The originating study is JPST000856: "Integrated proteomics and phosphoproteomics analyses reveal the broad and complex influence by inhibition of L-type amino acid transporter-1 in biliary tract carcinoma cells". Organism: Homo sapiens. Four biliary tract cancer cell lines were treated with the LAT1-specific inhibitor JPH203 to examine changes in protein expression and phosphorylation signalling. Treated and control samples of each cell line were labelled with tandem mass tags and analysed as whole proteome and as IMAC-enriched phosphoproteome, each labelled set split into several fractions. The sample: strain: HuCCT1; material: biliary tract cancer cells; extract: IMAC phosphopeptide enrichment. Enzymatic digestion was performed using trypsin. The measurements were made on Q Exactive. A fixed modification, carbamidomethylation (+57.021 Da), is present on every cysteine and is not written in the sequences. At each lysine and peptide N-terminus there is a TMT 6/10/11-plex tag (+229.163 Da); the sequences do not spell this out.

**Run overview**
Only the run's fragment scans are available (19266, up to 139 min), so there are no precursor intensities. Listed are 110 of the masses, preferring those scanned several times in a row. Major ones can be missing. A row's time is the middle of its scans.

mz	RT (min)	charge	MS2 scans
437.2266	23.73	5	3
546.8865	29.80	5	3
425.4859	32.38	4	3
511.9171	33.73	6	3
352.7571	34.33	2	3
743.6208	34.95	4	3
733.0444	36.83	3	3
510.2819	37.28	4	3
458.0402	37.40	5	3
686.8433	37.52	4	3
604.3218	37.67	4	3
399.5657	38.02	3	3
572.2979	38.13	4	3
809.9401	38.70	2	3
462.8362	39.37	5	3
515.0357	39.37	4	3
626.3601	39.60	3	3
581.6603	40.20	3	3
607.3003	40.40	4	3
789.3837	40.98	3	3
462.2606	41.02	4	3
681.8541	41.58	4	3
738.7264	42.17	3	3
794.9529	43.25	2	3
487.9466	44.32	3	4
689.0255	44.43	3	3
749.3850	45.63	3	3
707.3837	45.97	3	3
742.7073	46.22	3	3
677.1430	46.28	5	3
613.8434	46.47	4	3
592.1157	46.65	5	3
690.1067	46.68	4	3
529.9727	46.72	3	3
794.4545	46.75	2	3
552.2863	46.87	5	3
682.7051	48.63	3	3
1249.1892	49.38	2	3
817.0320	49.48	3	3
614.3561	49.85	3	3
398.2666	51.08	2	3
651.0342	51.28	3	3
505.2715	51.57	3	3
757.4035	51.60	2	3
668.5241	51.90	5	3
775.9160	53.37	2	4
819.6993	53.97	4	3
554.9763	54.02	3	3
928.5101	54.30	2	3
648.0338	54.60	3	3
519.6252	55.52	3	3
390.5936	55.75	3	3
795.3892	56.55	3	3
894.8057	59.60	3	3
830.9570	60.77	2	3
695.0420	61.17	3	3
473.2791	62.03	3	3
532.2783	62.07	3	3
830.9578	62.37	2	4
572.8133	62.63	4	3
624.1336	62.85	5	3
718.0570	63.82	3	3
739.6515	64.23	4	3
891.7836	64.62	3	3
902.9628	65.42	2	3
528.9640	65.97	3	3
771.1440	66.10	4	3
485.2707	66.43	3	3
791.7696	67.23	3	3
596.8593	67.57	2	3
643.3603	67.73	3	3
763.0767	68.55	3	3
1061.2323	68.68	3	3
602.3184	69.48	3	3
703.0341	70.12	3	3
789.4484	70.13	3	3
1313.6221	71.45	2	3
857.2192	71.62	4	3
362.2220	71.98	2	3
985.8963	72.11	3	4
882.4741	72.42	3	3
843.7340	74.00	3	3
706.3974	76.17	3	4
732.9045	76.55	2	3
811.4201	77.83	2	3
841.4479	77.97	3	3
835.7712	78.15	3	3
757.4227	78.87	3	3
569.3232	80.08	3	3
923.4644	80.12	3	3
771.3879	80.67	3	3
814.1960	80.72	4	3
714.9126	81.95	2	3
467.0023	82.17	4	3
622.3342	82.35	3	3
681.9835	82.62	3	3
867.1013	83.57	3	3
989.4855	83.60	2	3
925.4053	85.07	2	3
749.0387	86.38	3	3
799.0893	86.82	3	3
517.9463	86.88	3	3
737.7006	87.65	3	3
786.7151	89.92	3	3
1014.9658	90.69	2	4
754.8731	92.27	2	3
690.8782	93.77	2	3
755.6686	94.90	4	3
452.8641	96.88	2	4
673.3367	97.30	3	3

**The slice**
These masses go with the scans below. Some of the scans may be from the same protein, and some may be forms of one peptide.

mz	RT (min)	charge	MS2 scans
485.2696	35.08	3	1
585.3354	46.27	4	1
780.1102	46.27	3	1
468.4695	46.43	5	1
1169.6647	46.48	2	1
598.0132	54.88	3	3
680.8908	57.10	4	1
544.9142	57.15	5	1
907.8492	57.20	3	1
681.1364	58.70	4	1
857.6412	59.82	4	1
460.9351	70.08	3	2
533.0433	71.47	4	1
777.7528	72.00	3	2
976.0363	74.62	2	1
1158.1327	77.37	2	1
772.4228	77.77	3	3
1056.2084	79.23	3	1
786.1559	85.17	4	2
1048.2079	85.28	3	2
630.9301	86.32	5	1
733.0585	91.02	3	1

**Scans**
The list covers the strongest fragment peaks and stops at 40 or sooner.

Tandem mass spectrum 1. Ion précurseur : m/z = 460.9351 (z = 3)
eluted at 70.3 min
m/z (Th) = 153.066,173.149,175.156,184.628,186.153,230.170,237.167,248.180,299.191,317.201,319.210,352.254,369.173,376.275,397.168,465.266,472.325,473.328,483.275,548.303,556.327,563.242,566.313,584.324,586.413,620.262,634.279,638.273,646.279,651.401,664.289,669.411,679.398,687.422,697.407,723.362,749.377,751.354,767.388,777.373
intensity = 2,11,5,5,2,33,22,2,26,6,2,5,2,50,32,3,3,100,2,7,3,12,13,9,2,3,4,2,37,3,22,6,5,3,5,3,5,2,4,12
Matched peaks: {"230.170": "whole tag", "237.167": "y2^2", "369.173": "a1", "376.275": "y1", "397.168": "b1", "473.328": "y2", "483.275": "b3-H3PO4", "563.242": "b3-H2O", "584.324": "b4-H3PO4", "586.413": "y3", "664.289": "b4-H2O", "697.407": "b5-H3PO4", "777.373": "b5-H2O"}
Match: S(ph)PSTLLPK, probability 0.98
Source protein: Microtubule-associated protein 4 (MAP4, P27816)

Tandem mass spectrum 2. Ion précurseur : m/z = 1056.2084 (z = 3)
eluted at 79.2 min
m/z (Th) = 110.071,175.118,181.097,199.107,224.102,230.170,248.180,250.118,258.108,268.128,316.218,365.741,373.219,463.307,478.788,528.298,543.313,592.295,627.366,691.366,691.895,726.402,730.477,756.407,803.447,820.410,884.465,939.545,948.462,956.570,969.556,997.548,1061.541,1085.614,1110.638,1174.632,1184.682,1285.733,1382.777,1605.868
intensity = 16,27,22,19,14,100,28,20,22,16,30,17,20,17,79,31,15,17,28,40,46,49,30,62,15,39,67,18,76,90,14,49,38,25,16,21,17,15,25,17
Matched peaks: {"175.118": "y1", "181.097": "internal PT-H2O", "199.107": "internal PT", "230.170": "whole tag", "258.108": "internal EQ", "316.218": "a1", "365.741": "y4^2", "373.219": "y3", "478.788": "y6^2", "528.298": "b3-CH4SO", "543.313": "y7^2", "592.295": "b3", "627.366": "b4-CH4SO", "691.366": "b4", "691.895": "y10^2", "726.402": "y11-H3PO4^2", "730.477": "y4", "756.407": "b5-CH4SO", "820.410": "b5", "884.465": "b6-CH4SO", "939.545": "y6-NH3", "948.462": "b6", "956.570": "y6", "997.548": "b7-CH4SO", "1061.541": "b7", "1085.614": "y7", "1110.638": "b8-CH4SO", "1174.632": "b8", "1184.682": "y8", "1285.733": "y9", "1382.777": "y10"}
Match: NM(ox)TVEQLLTGSPTS(ph)PTVEPEKPTR, probability 0.75; else NM(ox)TVEQLLTGS(ph)PTSPTVEPEKPTR, probability 0.15
Too few site-determining ions to place the modification firmly.
Source protein: (E3-independent) E2 ubiquitin-conjugating enzyme (UBE2O, Q9C0C9)

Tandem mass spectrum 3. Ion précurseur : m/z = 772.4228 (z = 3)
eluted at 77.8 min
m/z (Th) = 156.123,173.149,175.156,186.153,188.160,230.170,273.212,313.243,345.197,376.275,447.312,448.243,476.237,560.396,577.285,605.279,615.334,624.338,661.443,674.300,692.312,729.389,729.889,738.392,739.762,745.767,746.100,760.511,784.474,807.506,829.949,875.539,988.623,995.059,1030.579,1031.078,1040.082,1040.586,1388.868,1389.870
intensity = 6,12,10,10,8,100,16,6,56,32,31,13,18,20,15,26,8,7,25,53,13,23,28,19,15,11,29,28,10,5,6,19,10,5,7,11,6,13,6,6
Matched peaks: {"230.170": "whole tag", "345.197": "b1", "376.275": "y1", "447.312": "y2", "448.243": "a2", "476.237": "b2", "560.396": "y3", "577.285": "a3", "605.279": "b3", "615.334": "b7-H3PO4^2", "661.443": "y4", "674.300": "b4-H2O", "692.312": "b4", "729.389": "b9-H3PO4^2", "729.889": "b9-H3PO4^2+i", "739.762": "p-H3PO4^3", "760.511": "y5", "875.539": "y6", "988.623": "y7"}
Match: DMESPT(ph)KLDVTLAK, probability 0.70; else DMES(ph)PTKLDVTLAK, probability 0.25
Too few site-determining ions to place the modification firmly.
Source protein: Microtubule-associated protein 4 (MAP4, P27816)

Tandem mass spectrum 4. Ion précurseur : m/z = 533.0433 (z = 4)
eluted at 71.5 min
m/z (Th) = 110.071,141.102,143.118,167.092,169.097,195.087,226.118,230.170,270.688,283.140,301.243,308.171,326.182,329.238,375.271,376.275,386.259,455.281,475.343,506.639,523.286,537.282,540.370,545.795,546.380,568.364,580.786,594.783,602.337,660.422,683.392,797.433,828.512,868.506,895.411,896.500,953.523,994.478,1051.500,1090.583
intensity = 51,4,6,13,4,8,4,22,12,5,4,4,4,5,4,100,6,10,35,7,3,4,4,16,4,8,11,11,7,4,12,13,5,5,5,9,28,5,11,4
Matched peaks: {"110.071": "imm(H)", "141.102": "internal PA-CO", "167.092": "internal GH-CO", "169.097": "internal PA", "195.087": "internal GH", "226.118": "internal PAG", "230.170": "whole tag", "283.140": "internal PAGG", "301.243": "a1", "308.171": "internal GHL", "329.238": "b1", "376.275": "y1", "386.259": "b2", "455.281": "b3-H3PO4", "475.343": "y2", "545.795": "b9-H3PO4^2", "546.380": "y3", "568.364": "b4-H3PO4", "594.783": "b9^2", "602.337": "b10-H3PO4^2", "660.422": "y5", "683.392": "b5-H3PO4", "797.433": "b6-H3PO4", "828.512": "y7", "895.411": "b6", "896.500": "b7-H3PO4", "953.523": "b8-H3PO4", "994.478": "b7", "1051.500": "b8", "1090.583": "b9-H3PO4"}
Match: VGS(ph)LDNVGHLPAGGAVK, probability 0.99
Source protein: Microtubule-associated protein 4 (MAP4, P27816)

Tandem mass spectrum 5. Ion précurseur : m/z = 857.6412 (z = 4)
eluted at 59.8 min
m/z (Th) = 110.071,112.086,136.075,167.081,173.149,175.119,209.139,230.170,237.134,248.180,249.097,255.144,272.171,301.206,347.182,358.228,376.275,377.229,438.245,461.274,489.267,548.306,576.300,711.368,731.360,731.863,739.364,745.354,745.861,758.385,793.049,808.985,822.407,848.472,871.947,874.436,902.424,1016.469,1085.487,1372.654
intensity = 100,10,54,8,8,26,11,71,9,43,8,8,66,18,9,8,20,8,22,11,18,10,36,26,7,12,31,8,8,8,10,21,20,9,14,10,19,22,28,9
Matched peaks: {"110.071": "imm(H)", "112.086": "imm(R-NH3)", "136.075": "imm(Y)", "175.119": "y1", "209.139": "internal HV-CO", "230.170": "whole tag", "237.134": "internal HV", "255.144": "y2-NH3", "272.171": "y2", "301.206": "b1", "358.228": "b2", "438.245": "y4-H3PO4", "461.274": "a3", "489.267": "b3", "548.306": "a4", "576.300": "b4", "711.368": "a5", "739.364": "b5", "745.354": "b12-H3PO4^2", "745.861": "b12-H3PO4^2+i", "758.385": "y14-H3PO4^2", "822.407": "y15-H3PO4^2", "871.947": "y16-H3PO4^2", "874.436": "a6", "902.424": "b6", "1016.469": "b7", "1085.487": "b8-H3PO4"}
Match: AGMSYYNS(ph)PGLHVQHMGTSHGITRPS(ph)PR, probability 0.95
Source protein: Coiled-coil domain-containing protein 6 (CCDC6, Q16204)

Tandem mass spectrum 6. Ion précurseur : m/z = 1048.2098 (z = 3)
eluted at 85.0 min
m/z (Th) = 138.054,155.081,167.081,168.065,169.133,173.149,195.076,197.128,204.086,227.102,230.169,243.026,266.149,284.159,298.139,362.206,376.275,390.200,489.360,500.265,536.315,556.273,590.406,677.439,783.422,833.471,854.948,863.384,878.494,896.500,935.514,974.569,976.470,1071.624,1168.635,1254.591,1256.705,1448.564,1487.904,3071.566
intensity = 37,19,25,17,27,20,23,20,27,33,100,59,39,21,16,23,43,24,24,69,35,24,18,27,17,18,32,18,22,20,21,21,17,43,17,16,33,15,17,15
Matched peaks: {"230.169": "whole tag", "266.149": "internal PPA", "284.159": "internal PVS", "298.139": "internal PEA", "376.275": "y1", "489.360": "y2", "500.265": "b3-H3PO4", "536.315": "y8^2", "590.406": "y3", "677.439": "y4", "863.384": "b6", "878.494": "b7-H3PO4", "935.514": "b8-H3PO4", "974.569": "y7", "976.470": "b7", "1071.624": "y8"}
Match: SNS(ph)PPALGPEACPVSLPSPPEASTLK via the M+1 peak, probability 0.80; else S(ph)NSPPALGPEACPVSLPSPPEASTLK via the M+1 peak, probability 0.10
Too few site-determining ions to place the modification firmly.
Source protein: Sharpin (SHARPIN, Q9H0F6)

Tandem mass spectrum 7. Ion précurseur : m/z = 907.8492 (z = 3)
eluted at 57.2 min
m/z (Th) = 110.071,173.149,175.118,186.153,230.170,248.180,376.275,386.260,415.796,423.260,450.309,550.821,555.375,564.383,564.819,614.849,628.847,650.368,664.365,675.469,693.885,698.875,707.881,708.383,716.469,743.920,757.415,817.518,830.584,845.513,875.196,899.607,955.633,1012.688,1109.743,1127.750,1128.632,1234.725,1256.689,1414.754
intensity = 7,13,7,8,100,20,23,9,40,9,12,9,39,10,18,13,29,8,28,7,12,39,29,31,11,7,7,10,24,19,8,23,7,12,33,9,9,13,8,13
Matched peaks: {"230.170": "whole tag", "376.275": "y1", "415.796": "y3^2", "423.260": "b3^2", "450.309": "y4-H3PO4^2", "555.375": "y6-H3PO4^2", "564.819": "b6^2", "628.847": "b7^2", "664.365": "b8^2", "698.875": "b9-H2O^2", "707.881": "b9^2", "708.383": "b9^2+i", "716.469": "b2", "757.415": "b10^2", "817.518": "a3", "830.584": "y3", "845.513": "b3", "899.607": "y4-H3PO4", "1012.688": "y5-H3PO4", "1109.743": "y6-H3PO4", "1128.632": "b6", "1256.689": "b7", "1414.754": "b9"}
Match: EKEPGEQASVPLS(ph)PKK via the M+1 peak, probability 0.99
Source protein: Huntingtin (HTT, P42858)

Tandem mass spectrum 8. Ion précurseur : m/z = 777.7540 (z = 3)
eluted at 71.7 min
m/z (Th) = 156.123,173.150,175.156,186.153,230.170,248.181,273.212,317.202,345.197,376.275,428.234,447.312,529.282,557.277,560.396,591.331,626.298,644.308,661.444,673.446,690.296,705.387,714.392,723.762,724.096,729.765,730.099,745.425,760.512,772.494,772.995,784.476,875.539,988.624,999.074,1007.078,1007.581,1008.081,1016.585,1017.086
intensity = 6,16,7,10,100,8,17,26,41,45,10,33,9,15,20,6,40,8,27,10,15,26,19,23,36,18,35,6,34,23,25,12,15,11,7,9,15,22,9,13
Matched peaks: {"230.170": "whole tag", "317.202": "a1", "345.197": "b1", "376.275": "y1", "428.234": "b2-CH4SO", "447.312": "y2", "557.277": "b3-CH4SO", "560.396": "y3", "661.444": "y4", "673.446": "y8^2", "690.296": "b4-H3PO4", "760.512": "y5", "772.494": "y10^2", "772.995": "y10^2+i", "784.476": "internal PTKLD", "875.539": "y6", "988.624": "y7"}
Match: DM(ox)ES(ph)PTKLDVTLAK, probability 0.99
Source protein: Microtubule-associated protein 4 (MAP4, P27816)

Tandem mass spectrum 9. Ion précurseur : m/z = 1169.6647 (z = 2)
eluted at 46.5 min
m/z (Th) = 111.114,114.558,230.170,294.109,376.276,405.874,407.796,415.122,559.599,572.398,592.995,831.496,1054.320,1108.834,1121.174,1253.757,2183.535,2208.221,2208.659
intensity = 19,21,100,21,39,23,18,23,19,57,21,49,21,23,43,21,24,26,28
Matched peaks: {"230.170": "whole tag", "376.276": "y1", "572.398": "y3", "831.496": "b3"}
Match: KEDKPEGQS(ph)PVK, probability 0.90
Source protein: (E3-independent) E2 ubiquitin-conjugating enzyme (UBE2O, Q9C0C9)

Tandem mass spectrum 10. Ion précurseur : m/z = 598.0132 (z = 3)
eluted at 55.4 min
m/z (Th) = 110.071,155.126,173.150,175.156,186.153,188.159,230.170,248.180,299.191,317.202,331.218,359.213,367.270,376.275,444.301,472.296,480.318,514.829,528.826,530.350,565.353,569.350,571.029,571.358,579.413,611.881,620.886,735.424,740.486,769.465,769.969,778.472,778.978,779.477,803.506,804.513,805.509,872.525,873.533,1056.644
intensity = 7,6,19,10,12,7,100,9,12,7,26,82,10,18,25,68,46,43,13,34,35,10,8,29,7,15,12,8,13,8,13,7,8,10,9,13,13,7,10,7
Matched peaks: {"230.170": "whole tag", "331.218": "a1", "359.213": "b1", "367.270": "y2^2", "376.275": "y1", "444.301": "a2", "472.296": "b2", "480.318": "y4^2", "514.829": "y5-H3PO4^2", "565.353": "p-H3PO4^3", "569.350": "b3", "611.881": "y7-H3PO4^2", "735.424": "b5-H3PO4"}
Match: ELPPS(ph)PEKK, probability 0.99
Source protein: Microtubule-associated protein 4 (MAP4, P27816)

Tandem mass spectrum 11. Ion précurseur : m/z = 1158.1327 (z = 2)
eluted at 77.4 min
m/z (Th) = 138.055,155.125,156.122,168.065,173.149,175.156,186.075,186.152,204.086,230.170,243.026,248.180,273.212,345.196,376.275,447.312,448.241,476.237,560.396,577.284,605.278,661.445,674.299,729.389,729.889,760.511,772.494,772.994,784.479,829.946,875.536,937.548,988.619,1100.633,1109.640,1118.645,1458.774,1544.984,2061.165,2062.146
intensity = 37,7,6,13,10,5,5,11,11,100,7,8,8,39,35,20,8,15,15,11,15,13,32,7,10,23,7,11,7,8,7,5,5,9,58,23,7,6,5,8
Compared with scan 8, the neutral mass is about 15.99 Da lighter. The peaks in common include that scan's y1, y2, y3, y4, y5, y6, y7 and y10^2.
Matched peaks: {"230.170": "whole tag", "345.196": "b1", "376.275": "y1", "447.312": "y2", "448.241": "a2", "476.237": "b2", "560.396": "y3", "577.284": "a3", "605.278": "b3", "661.445": "y4", "674.299": "b4-H3PO4", "729.389": "b9-H3PO4^2", "729.889": "b9-H3PO4^2+i", "760.511": "y5", "772.494": "y10^2", "772.994": "y10^2+i", "784.479": "internal PTKLD", "875.536": "y6", "988.619": "y7"}
Match: DMES(ph)PTKLDVTLAK, probability 0.99
Source protein: Microtubule-associated protein 4 (MAP4, P27816)

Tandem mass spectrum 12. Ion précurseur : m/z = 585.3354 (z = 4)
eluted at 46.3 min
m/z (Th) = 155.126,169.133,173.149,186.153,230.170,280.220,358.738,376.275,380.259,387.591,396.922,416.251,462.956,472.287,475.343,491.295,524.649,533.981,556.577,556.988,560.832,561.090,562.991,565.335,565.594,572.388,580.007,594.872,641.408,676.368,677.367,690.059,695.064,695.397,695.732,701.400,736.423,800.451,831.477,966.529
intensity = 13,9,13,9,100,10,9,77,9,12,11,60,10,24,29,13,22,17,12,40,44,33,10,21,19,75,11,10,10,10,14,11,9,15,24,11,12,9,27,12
Matched peaks: {"230.170": "whole tag", "358.738": "b2^2", "376.275": "y1", "396.922": "b4^3", "416.251": "b3^2", "472.287": "b6^3", "475.343": "y2", "491.295": "b7^3", "533.981": "b8^3"}
Match: KEDKPEGQS(ph)PVK, probability 0.99
Source protein: (E3-independent) E2 ubiquitin-conjugating enzyme (UBE2O, Q9C0C9)

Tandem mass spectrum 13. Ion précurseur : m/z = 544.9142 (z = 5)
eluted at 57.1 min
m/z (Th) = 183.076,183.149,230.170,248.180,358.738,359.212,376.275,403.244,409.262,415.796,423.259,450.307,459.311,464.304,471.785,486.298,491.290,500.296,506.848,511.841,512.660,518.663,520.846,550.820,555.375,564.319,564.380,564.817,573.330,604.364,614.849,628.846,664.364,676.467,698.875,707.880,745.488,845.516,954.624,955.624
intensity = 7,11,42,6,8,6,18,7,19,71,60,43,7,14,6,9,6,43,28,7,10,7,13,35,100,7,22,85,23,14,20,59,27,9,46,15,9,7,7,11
Matched peaks: {"230.170": "whole tag", "358.738": "b2^2", "359.212": "b1", "376.275": "y1", "403.244": "y6^3", "415.796": "y3^2", "423.259": "b3^2", "450.307": "y4-H3PO4^2", "471.785": "b4^2", "491.290": "b5-H2O^2", "500.296": "b5^2", "506.848": "y5-H3PO4^2", "555.375": "y6-H3PO4^2", "564.817": "b6^2", "604.364": "y6^2", "628.846": "b7^2", "664.364": "b8^2", "698.875": "b9-H2O^2", "707.880": "b9^2", "845.516": "b3"}
Match: EKEPGEQASVPLS(ph)PKK, probability 0.99
Source protein: Huntingtin (HTT, P42858)

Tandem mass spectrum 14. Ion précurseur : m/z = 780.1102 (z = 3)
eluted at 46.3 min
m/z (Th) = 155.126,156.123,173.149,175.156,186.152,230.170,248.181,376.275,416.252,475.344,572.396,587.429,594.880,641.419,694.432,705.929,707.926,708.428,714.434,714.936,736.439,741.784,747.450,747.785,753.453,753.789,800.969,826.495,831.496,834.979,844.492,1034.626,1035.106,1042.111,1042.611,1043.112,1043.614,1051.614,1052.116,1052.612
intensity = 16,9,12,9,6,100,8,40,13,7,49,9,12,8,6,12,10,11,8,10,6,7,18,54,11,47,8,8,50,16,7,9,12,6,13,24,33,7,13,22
The same neutral mass as scan 12, at another charge and at about the same time. Recurring here: scan 12's b3^2, y1 and y2.
Matched peaks: {"230.170": "whole tag", "376.275": "y1", "416.252": "b3^2", "475.344": "y2", "572.396": "y3", "587.429": "b1", "594.880": "b4^2", "641.419": "y4-H3PO4", "707.926": "b6^2", "708.428": "b6^2+i", "736.439": "b7^2", "747.450": "p-H3PO4^3", "826.495": "y6-H3PO4", "831.496": "b3", "834.979": "b9-H3PO4^2"}
Match: KEDKPEGQS(ph)PVK, probability 0.99
Source protein: (E3-independent) E2 ubiquitin-conjugating enzyme (UBE2O, Q9C0C9)

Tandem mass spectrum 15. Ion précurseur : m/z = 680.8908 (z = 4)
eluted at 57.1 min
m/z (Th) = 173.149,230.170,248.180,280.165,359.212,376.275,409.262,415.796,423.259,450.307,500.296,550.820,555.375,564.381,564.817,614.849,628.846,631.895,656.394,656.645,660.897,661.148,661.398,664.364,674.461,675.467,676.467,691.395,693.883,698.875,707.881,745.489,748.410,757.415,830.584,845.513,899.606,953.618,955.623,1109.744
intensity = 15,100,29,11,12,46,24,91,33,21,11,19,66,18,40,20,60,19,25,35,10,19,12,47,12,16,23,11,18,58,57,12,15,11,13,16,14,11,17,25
The same neutral mass as scan 13, at another charge and at about the same time. Shared peaks include that scan's b3^2, b5^2, b6^2, b7^2, b8^2, b9^2, y1 and y3^2.
Matched peaks: {"230.170": "whole tag", "359.212": "b1", "376.275": "y1", "415.796": "y3^2", "423.259": "b3^2", "450.307": "y4-H3PO4^2", "500.296": "b5^2", "555.375": "y6-H3PO4^2", "564.817": "b6^2", "628.846": "b7^2", "656.394": "p-H3PO4^4", "656.645": "p-H3PO4^4+i", "664.364": "b8^2", "698.875": "b9-H2O^2", "707.881": "b9^2", "748.410": "b10-H2O^2", "757.415": "b10^2", "830.584": "y3", "845.513": "b3", "899.606": "y4-H3PO4", "1109.744": "y6-H3PO4"}
Match: EKEPGEQASVPLS(ph)PKK, probability 0.99
Source protein: Huntingtin (HTT, P42858)

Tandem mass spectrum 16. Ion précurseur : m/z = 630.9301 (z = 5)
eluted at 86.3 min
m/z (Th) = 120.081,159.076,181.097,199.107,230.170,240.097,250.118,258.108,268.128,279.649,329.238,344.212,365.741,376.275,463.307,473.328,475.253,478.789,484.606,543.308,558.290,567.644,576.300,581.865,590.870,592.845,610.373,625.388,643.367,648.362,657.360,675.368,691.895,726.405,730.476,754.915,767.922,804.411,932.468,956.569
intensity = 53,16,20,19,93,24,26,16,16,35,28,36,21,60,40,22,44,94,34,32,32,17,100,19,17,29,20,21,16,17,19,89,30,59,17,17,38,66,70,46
Matched peaks: {"159.076": "internal TG", "181.097": "internal PT-H2O", "199.107": "internal PT", "230.170": "whole tag", "240.097": "internal EQ-H2O", "258.108": "internal EQ", "344.212": "b1", "365.741": "y4^2", "475.253": "b2", "478.789": "y6^2", "543.308": "y7^2", "558.290": "b3-H2O", "576.300": "b3", "592.845": "y8^2", "643.367": "y9^2", "657.360": "b4-H2O", "675.368": "b4", "691.895": "y10^2", "726.405": "y11-H3PO4^2", "730.476": "y4", "804.411": "b5", "932.468": "b6", "956.569": "y6"}
Match: NMTVEQLLTGSPTS(ph)PTVEPEKPTR, probability 0.80; else NMTVEQLLTGS(ph)PTSPTVEPEKPTR, probability 0.10
Too few site-determining ions to place the modification firmly.
Source protein: (E3-independent) E2 ubiquitin-conjugating enzyme (UBE2O, Q9C0C9)

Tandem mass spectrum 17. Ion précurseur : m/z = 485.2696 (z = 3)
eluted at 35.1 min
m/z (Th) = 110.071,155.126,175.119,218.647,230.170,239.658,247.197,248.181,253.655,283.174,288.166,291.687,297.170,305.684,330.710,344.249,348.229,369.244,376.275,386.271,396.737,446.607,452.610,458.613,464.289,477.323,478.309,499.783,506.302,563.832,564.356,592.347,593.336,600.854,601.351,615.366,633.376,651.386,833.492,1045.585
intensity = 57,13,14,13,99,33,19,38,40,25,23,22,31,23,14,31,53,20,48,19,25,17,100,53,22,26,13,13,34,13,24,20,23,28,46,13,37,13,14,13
Matched peaks: {"110.071": "imm(H)", "230.170": "whole tag", "253.655": "b2-NH3^2", "297.170": "b3-NH3^2", "305.684": "b3^2", "376.275": "y1", "386.271": "b1", "396.737": "b5-H3PO4^2", "452.610": "p-H3PO4^3", "477.323": "y2", "506.302": "b2-NH3", "564.356": "y3", "592.347": "b3-H2O", "593.336": "b3-NH3", "633.376": "y4-H3PO4", "833.492": "y6-H3PO4"}
Match: RHSLS(ph)STK, probability 0.85; else RHS(ph)LSSTK, probability 0.10
Too few site-determining ions to place the modification firmly.
Source protein: Huntingtin (HTT, P42858)

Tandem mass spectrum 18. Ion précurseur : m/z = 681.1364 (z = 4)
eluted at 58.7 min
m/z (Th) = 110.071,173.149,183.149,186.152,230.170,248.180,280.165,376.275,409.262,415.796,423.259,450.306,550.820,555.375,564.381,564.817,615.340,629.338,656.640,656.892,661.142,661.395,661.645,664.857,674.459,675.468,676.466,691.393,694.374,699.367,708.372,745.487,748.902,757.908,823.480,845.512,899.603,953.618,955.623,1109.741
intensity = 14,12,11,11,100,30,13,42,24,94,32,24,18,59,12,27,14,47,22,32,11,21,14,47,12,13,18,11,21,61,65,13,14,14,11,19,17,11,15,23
Matched peaks: {"230.170": "whole tag", "376.275": "y1", "415.796": "y3^2", "423.259": "b3^2", "450.306": "y4-H3PO4^2", "555.375": "y6-H3PO4^2", "564.817": "b6^2", "699.367": "b9-NH3^2", "748.902": "b10-NH3^2", "845.512": "b3", "899.603": "y4-H3PO4", "1109.741": "y6-H3PO4"}
Match: EKEPGEQASVPLS(ph)PKK via the M+1 peak, probability 0.65
Source protein: Huntingtin (HTT, P42858), if the peptide is right

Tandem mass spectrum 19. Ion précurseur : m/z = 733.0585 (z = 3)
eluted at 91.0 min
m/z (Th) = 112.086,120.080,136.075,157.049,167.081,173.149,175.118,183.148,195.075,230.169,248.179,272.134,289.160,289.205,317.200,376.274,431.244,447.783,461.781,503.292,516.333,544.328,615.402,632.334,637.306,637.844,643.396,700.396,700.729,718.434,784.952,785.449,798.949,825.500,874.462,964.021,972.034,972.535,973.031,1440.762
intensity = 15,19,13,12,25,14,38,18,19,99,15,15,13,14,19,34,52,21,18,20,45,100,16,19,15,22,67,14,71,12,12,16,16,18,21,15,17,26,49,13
Matched peaks: {"112.086": "imm(R-NH3)", "120.080": "imm(F)", "175.118": "y1", "230.169": "whole tag", "272.134": "y2-NH3", "289.160": "y2", "289.205": "a1", "317.200": "b1", "431.244": "b3", "503.292": "y4", "516.333": "a4", "544.328": "b4", "615.402": "a5", "632.334": "y5", "637.844": "y10^2", "643.396": "b5", "700.396": "p-H3PO4^3", "798.949": "b13-H3PO4^2", "825.500": "b7-H3PO4", "874.462": "y7"}
Match: SGGIVIS(ph)PFRLEELTNR, probability 0.99
Source protein: Coiled-coil domain-containing protein 6 (CCDC6, Q16204)

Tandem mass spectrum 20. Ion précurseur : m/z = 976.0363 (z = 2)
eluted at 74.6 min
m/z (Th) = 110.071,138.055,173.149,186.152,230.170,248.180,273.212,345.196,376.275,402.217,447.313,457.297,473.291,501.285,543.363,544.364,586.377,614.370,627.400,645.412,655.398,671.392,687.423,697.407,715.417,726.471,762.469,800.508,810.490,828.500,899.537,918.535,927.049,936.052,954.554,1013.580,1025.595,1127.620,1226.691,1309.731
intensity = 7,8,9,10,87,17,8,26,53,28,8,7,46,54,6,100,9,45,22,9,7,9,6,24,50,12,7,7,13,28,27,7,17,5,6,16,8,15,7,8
Matched peaks: {"230.170": "whole tag", "345.196": "b1", "376.275": "y1", "402.217": "b2", "447.313": "y2", "473.291": "a3", "501.285": "b3", "544.364": "y3", "586.377": "a4", "614.370": "b4", "627.400": "y4-H3PO4", "687.423": "a5", "697.407": "b5-H2O", "715.417": "b5", "726.471": "y5-H3PO4", "800.508": "a6", "810.490": "b6-H2O", "828.500": "b6", "899.537": "b7", "927.049": "p-H3PO4^2", "954.554": "y7-H3PO4", "1013.580": "b8", "1025.595": "y8-H3PO4", "1127.620": "b9", "1226.691": "b10", "1309.731": "b11-H3PO4"}
Match: DGVLTLANNVT(ph)PAK, probability 0.99
Source protein: Microtubule-associated protein 4 (MAP4, P27816)

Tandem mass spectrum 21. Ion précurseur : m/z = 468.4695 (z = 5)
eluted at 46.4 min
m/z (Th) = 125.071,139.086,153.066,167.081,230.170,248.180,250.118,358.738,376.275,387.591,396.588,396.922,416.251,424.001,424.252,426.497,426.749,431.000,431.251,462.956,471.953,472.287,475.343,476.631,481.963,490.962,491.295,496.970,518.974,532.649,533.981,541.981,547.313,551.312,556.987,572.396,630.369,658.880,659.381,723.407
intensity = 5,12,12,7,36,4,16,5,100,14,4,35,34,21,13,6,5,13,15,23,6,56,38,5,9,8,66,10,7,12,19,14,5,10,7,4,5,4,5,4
Same neutral mass as scan 12, in a different charge state and at about the same time. Recurring here: scan 12's b2^2, b3^2, b4^3, b6^3, b7^3, b8^3, y1 and y2.
Matched peaks: {"230.170": "whole tag", "358.738": "b2^2", "376.275": "y1", "396.922": "b4^3", "416.251": "b3^2", "472.287": "b6^3", "475.343": "y2", "491.295": "b7^3", "533.981": "b8^3", "572.396": "y3"}
Match: KEDKPEGQS(ph)PVK, probability 0.99
Source protein: (E3-independent) E2 ubiquitin-conjugating enzyme (UBE2O, Q9C0C9)

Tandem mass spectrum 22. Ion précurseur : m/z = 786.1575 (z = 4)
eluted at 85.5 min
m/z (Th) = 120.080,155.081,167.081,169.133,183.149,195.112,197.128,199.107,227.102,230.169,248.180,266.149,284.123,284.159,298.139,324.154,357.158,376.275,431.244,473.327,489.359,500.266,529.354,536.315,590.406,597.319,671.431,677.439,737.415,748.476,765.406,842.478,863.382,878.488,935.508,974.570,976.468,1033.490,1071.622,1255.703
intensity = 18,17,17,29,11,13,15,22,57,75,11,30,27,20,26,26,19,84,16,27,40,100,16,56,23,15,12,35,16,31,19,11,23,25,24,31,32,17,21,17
Matched peaks: {"155.081": "internal GP", "169.133": "internal PV-CO", "195.112": "internal PP", "197.128": "internal PV", "199.107": "internal PE-CO", "227.102": "internal PE", "230.169": "whole tag", "266.149": "internal PPA", "284.123": "internal GPE", "284.159": "internal PVS", "298.139": "internal PEA", "324.154": "internal PPE", "357.158": "internal CPV", "376.275": "y1", "431.244": "b2", "489.359": "y2", "500.266": "b3-H3PO4", "536.315": "y8^2", "590.406": "y3", "597.319": "b4-H3PO4", "677.439": "y4", "748.476": "y5", "765.406": "b6-H3PO4", "863.382": "b6", "878.488": "b7-H3PO4", "935.508": "b8-H3PO4", "974.570": "y7", "976.468": "b7", "1033.490": "b8", "1071.622": "y8", "1255.703": "y10"}
Match: SNS(ph)PPALGPEACPVSLPSPPEASTLK, probability 0.98
Source protein: Sharpin (SHARPIN, Q9H0F6)

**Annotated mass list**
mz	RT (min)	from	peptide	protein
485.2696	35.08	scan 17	RHSLS(ph)STK (site uncertain)	HTT
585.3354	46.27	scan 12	KEDKPEGQS(ph)PVK	UBE2O
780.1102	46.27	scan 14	KEDKPEGQS(ph)PVK	UBE2O
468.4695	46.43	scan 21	KEDKPEGQS(ph)PVK	UBE2O
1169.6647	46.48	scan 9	KEDKPEGQS(ph)PVK	UBE2O
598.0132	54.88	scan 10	ELPPS(ph)PEKK	MAP4
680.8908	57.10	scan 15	EKEPGEQASVPLS(ph)PKK	HTT
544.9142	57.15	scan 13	EKEPGEQASVPLS(ph)PKK	HTT
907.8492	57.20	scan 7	EKEPGEQASVPLS(ph)PKK via the M+1 peak	HTT
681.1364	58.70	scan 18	EKEPGEQASVPLS(ph)PKK via the M+1 peak (uncertain)	HTT, if the peptide is right
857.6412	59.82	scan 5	AGMSYYNS(ph)PGLHVQHMGTSHGITRPS(ph)PR	CCDC6
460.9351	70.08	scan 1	S(ph)PSTLLPK	MAP4
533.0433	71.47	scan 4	VGS(ph)LDNVGHLPAGGAVK	MAP4
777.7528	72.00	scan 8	DM(ox)ES(ph)PTKLDVTLAK	MAP4
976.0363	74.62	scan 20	DGVLTLANNVT(ph)PAK	MAP4
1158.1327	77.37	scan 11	DMES(ph)PTKLDVTLAK	MAP4
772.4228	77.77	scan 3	DMESPT(ph)KLDVTLAK (site uncertain)	MAP4
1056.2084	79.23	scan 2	NM(ox)TVEQLLTGSPTS(ph)PTVEPEKPTR (site uncertain)	UBE2O
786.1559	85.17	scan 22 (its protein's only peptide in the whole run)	SNS(ph)PPALGPEACPVSLPSPPEASTLK	SHARPIN (rests on one peptide)
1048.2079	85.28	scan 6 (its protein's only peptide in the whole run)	SNS(ph)PPALGPEACPVSLPSPPEASTLK via the M+1 peak (site uncertain)	SHARPIN (rests on one peptide)
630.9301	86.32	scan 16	NMTVEQLLTGSPTS(ph)PTVEPEKPTR (site uncertain)	UBE2O
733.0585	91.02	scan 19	SGGIVIS(ph)PFRLEELTNR	CCDC6

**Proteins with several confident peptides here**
- Scans 1, 3, 4, 8, 10, 11 and 20: 5 peptides of Microtubule-associated protein 4 (MAP4, P27816). These scans cover residues 277-290, 561-574, 692-700, 825-832 and 1071-1087 of its 1152 residues.
- Scans 2, 9, 12, 14, 16 and 21: 2 peptides of (E3-independent) E2 ubiquitin-conjugating enzyme (UBE2O, Q9C0C9). These scans cover residues 826-849 and 888-899 of its 1292 residues.
- Scans 5 and 19: 2 peptides of Coiled-coil domain-containing protein 6 (CCDC6, Q16204). These scans cover residues 46-62 and 388-415 of its 474 residues.
- Scans 7, 13, 15 and 17: 2 peptides of Huntingtin (HTT, P42858). These scans cover residues 1187-1202 and 1860-1867 of its 3142 residues. Scan 18 may belong here too.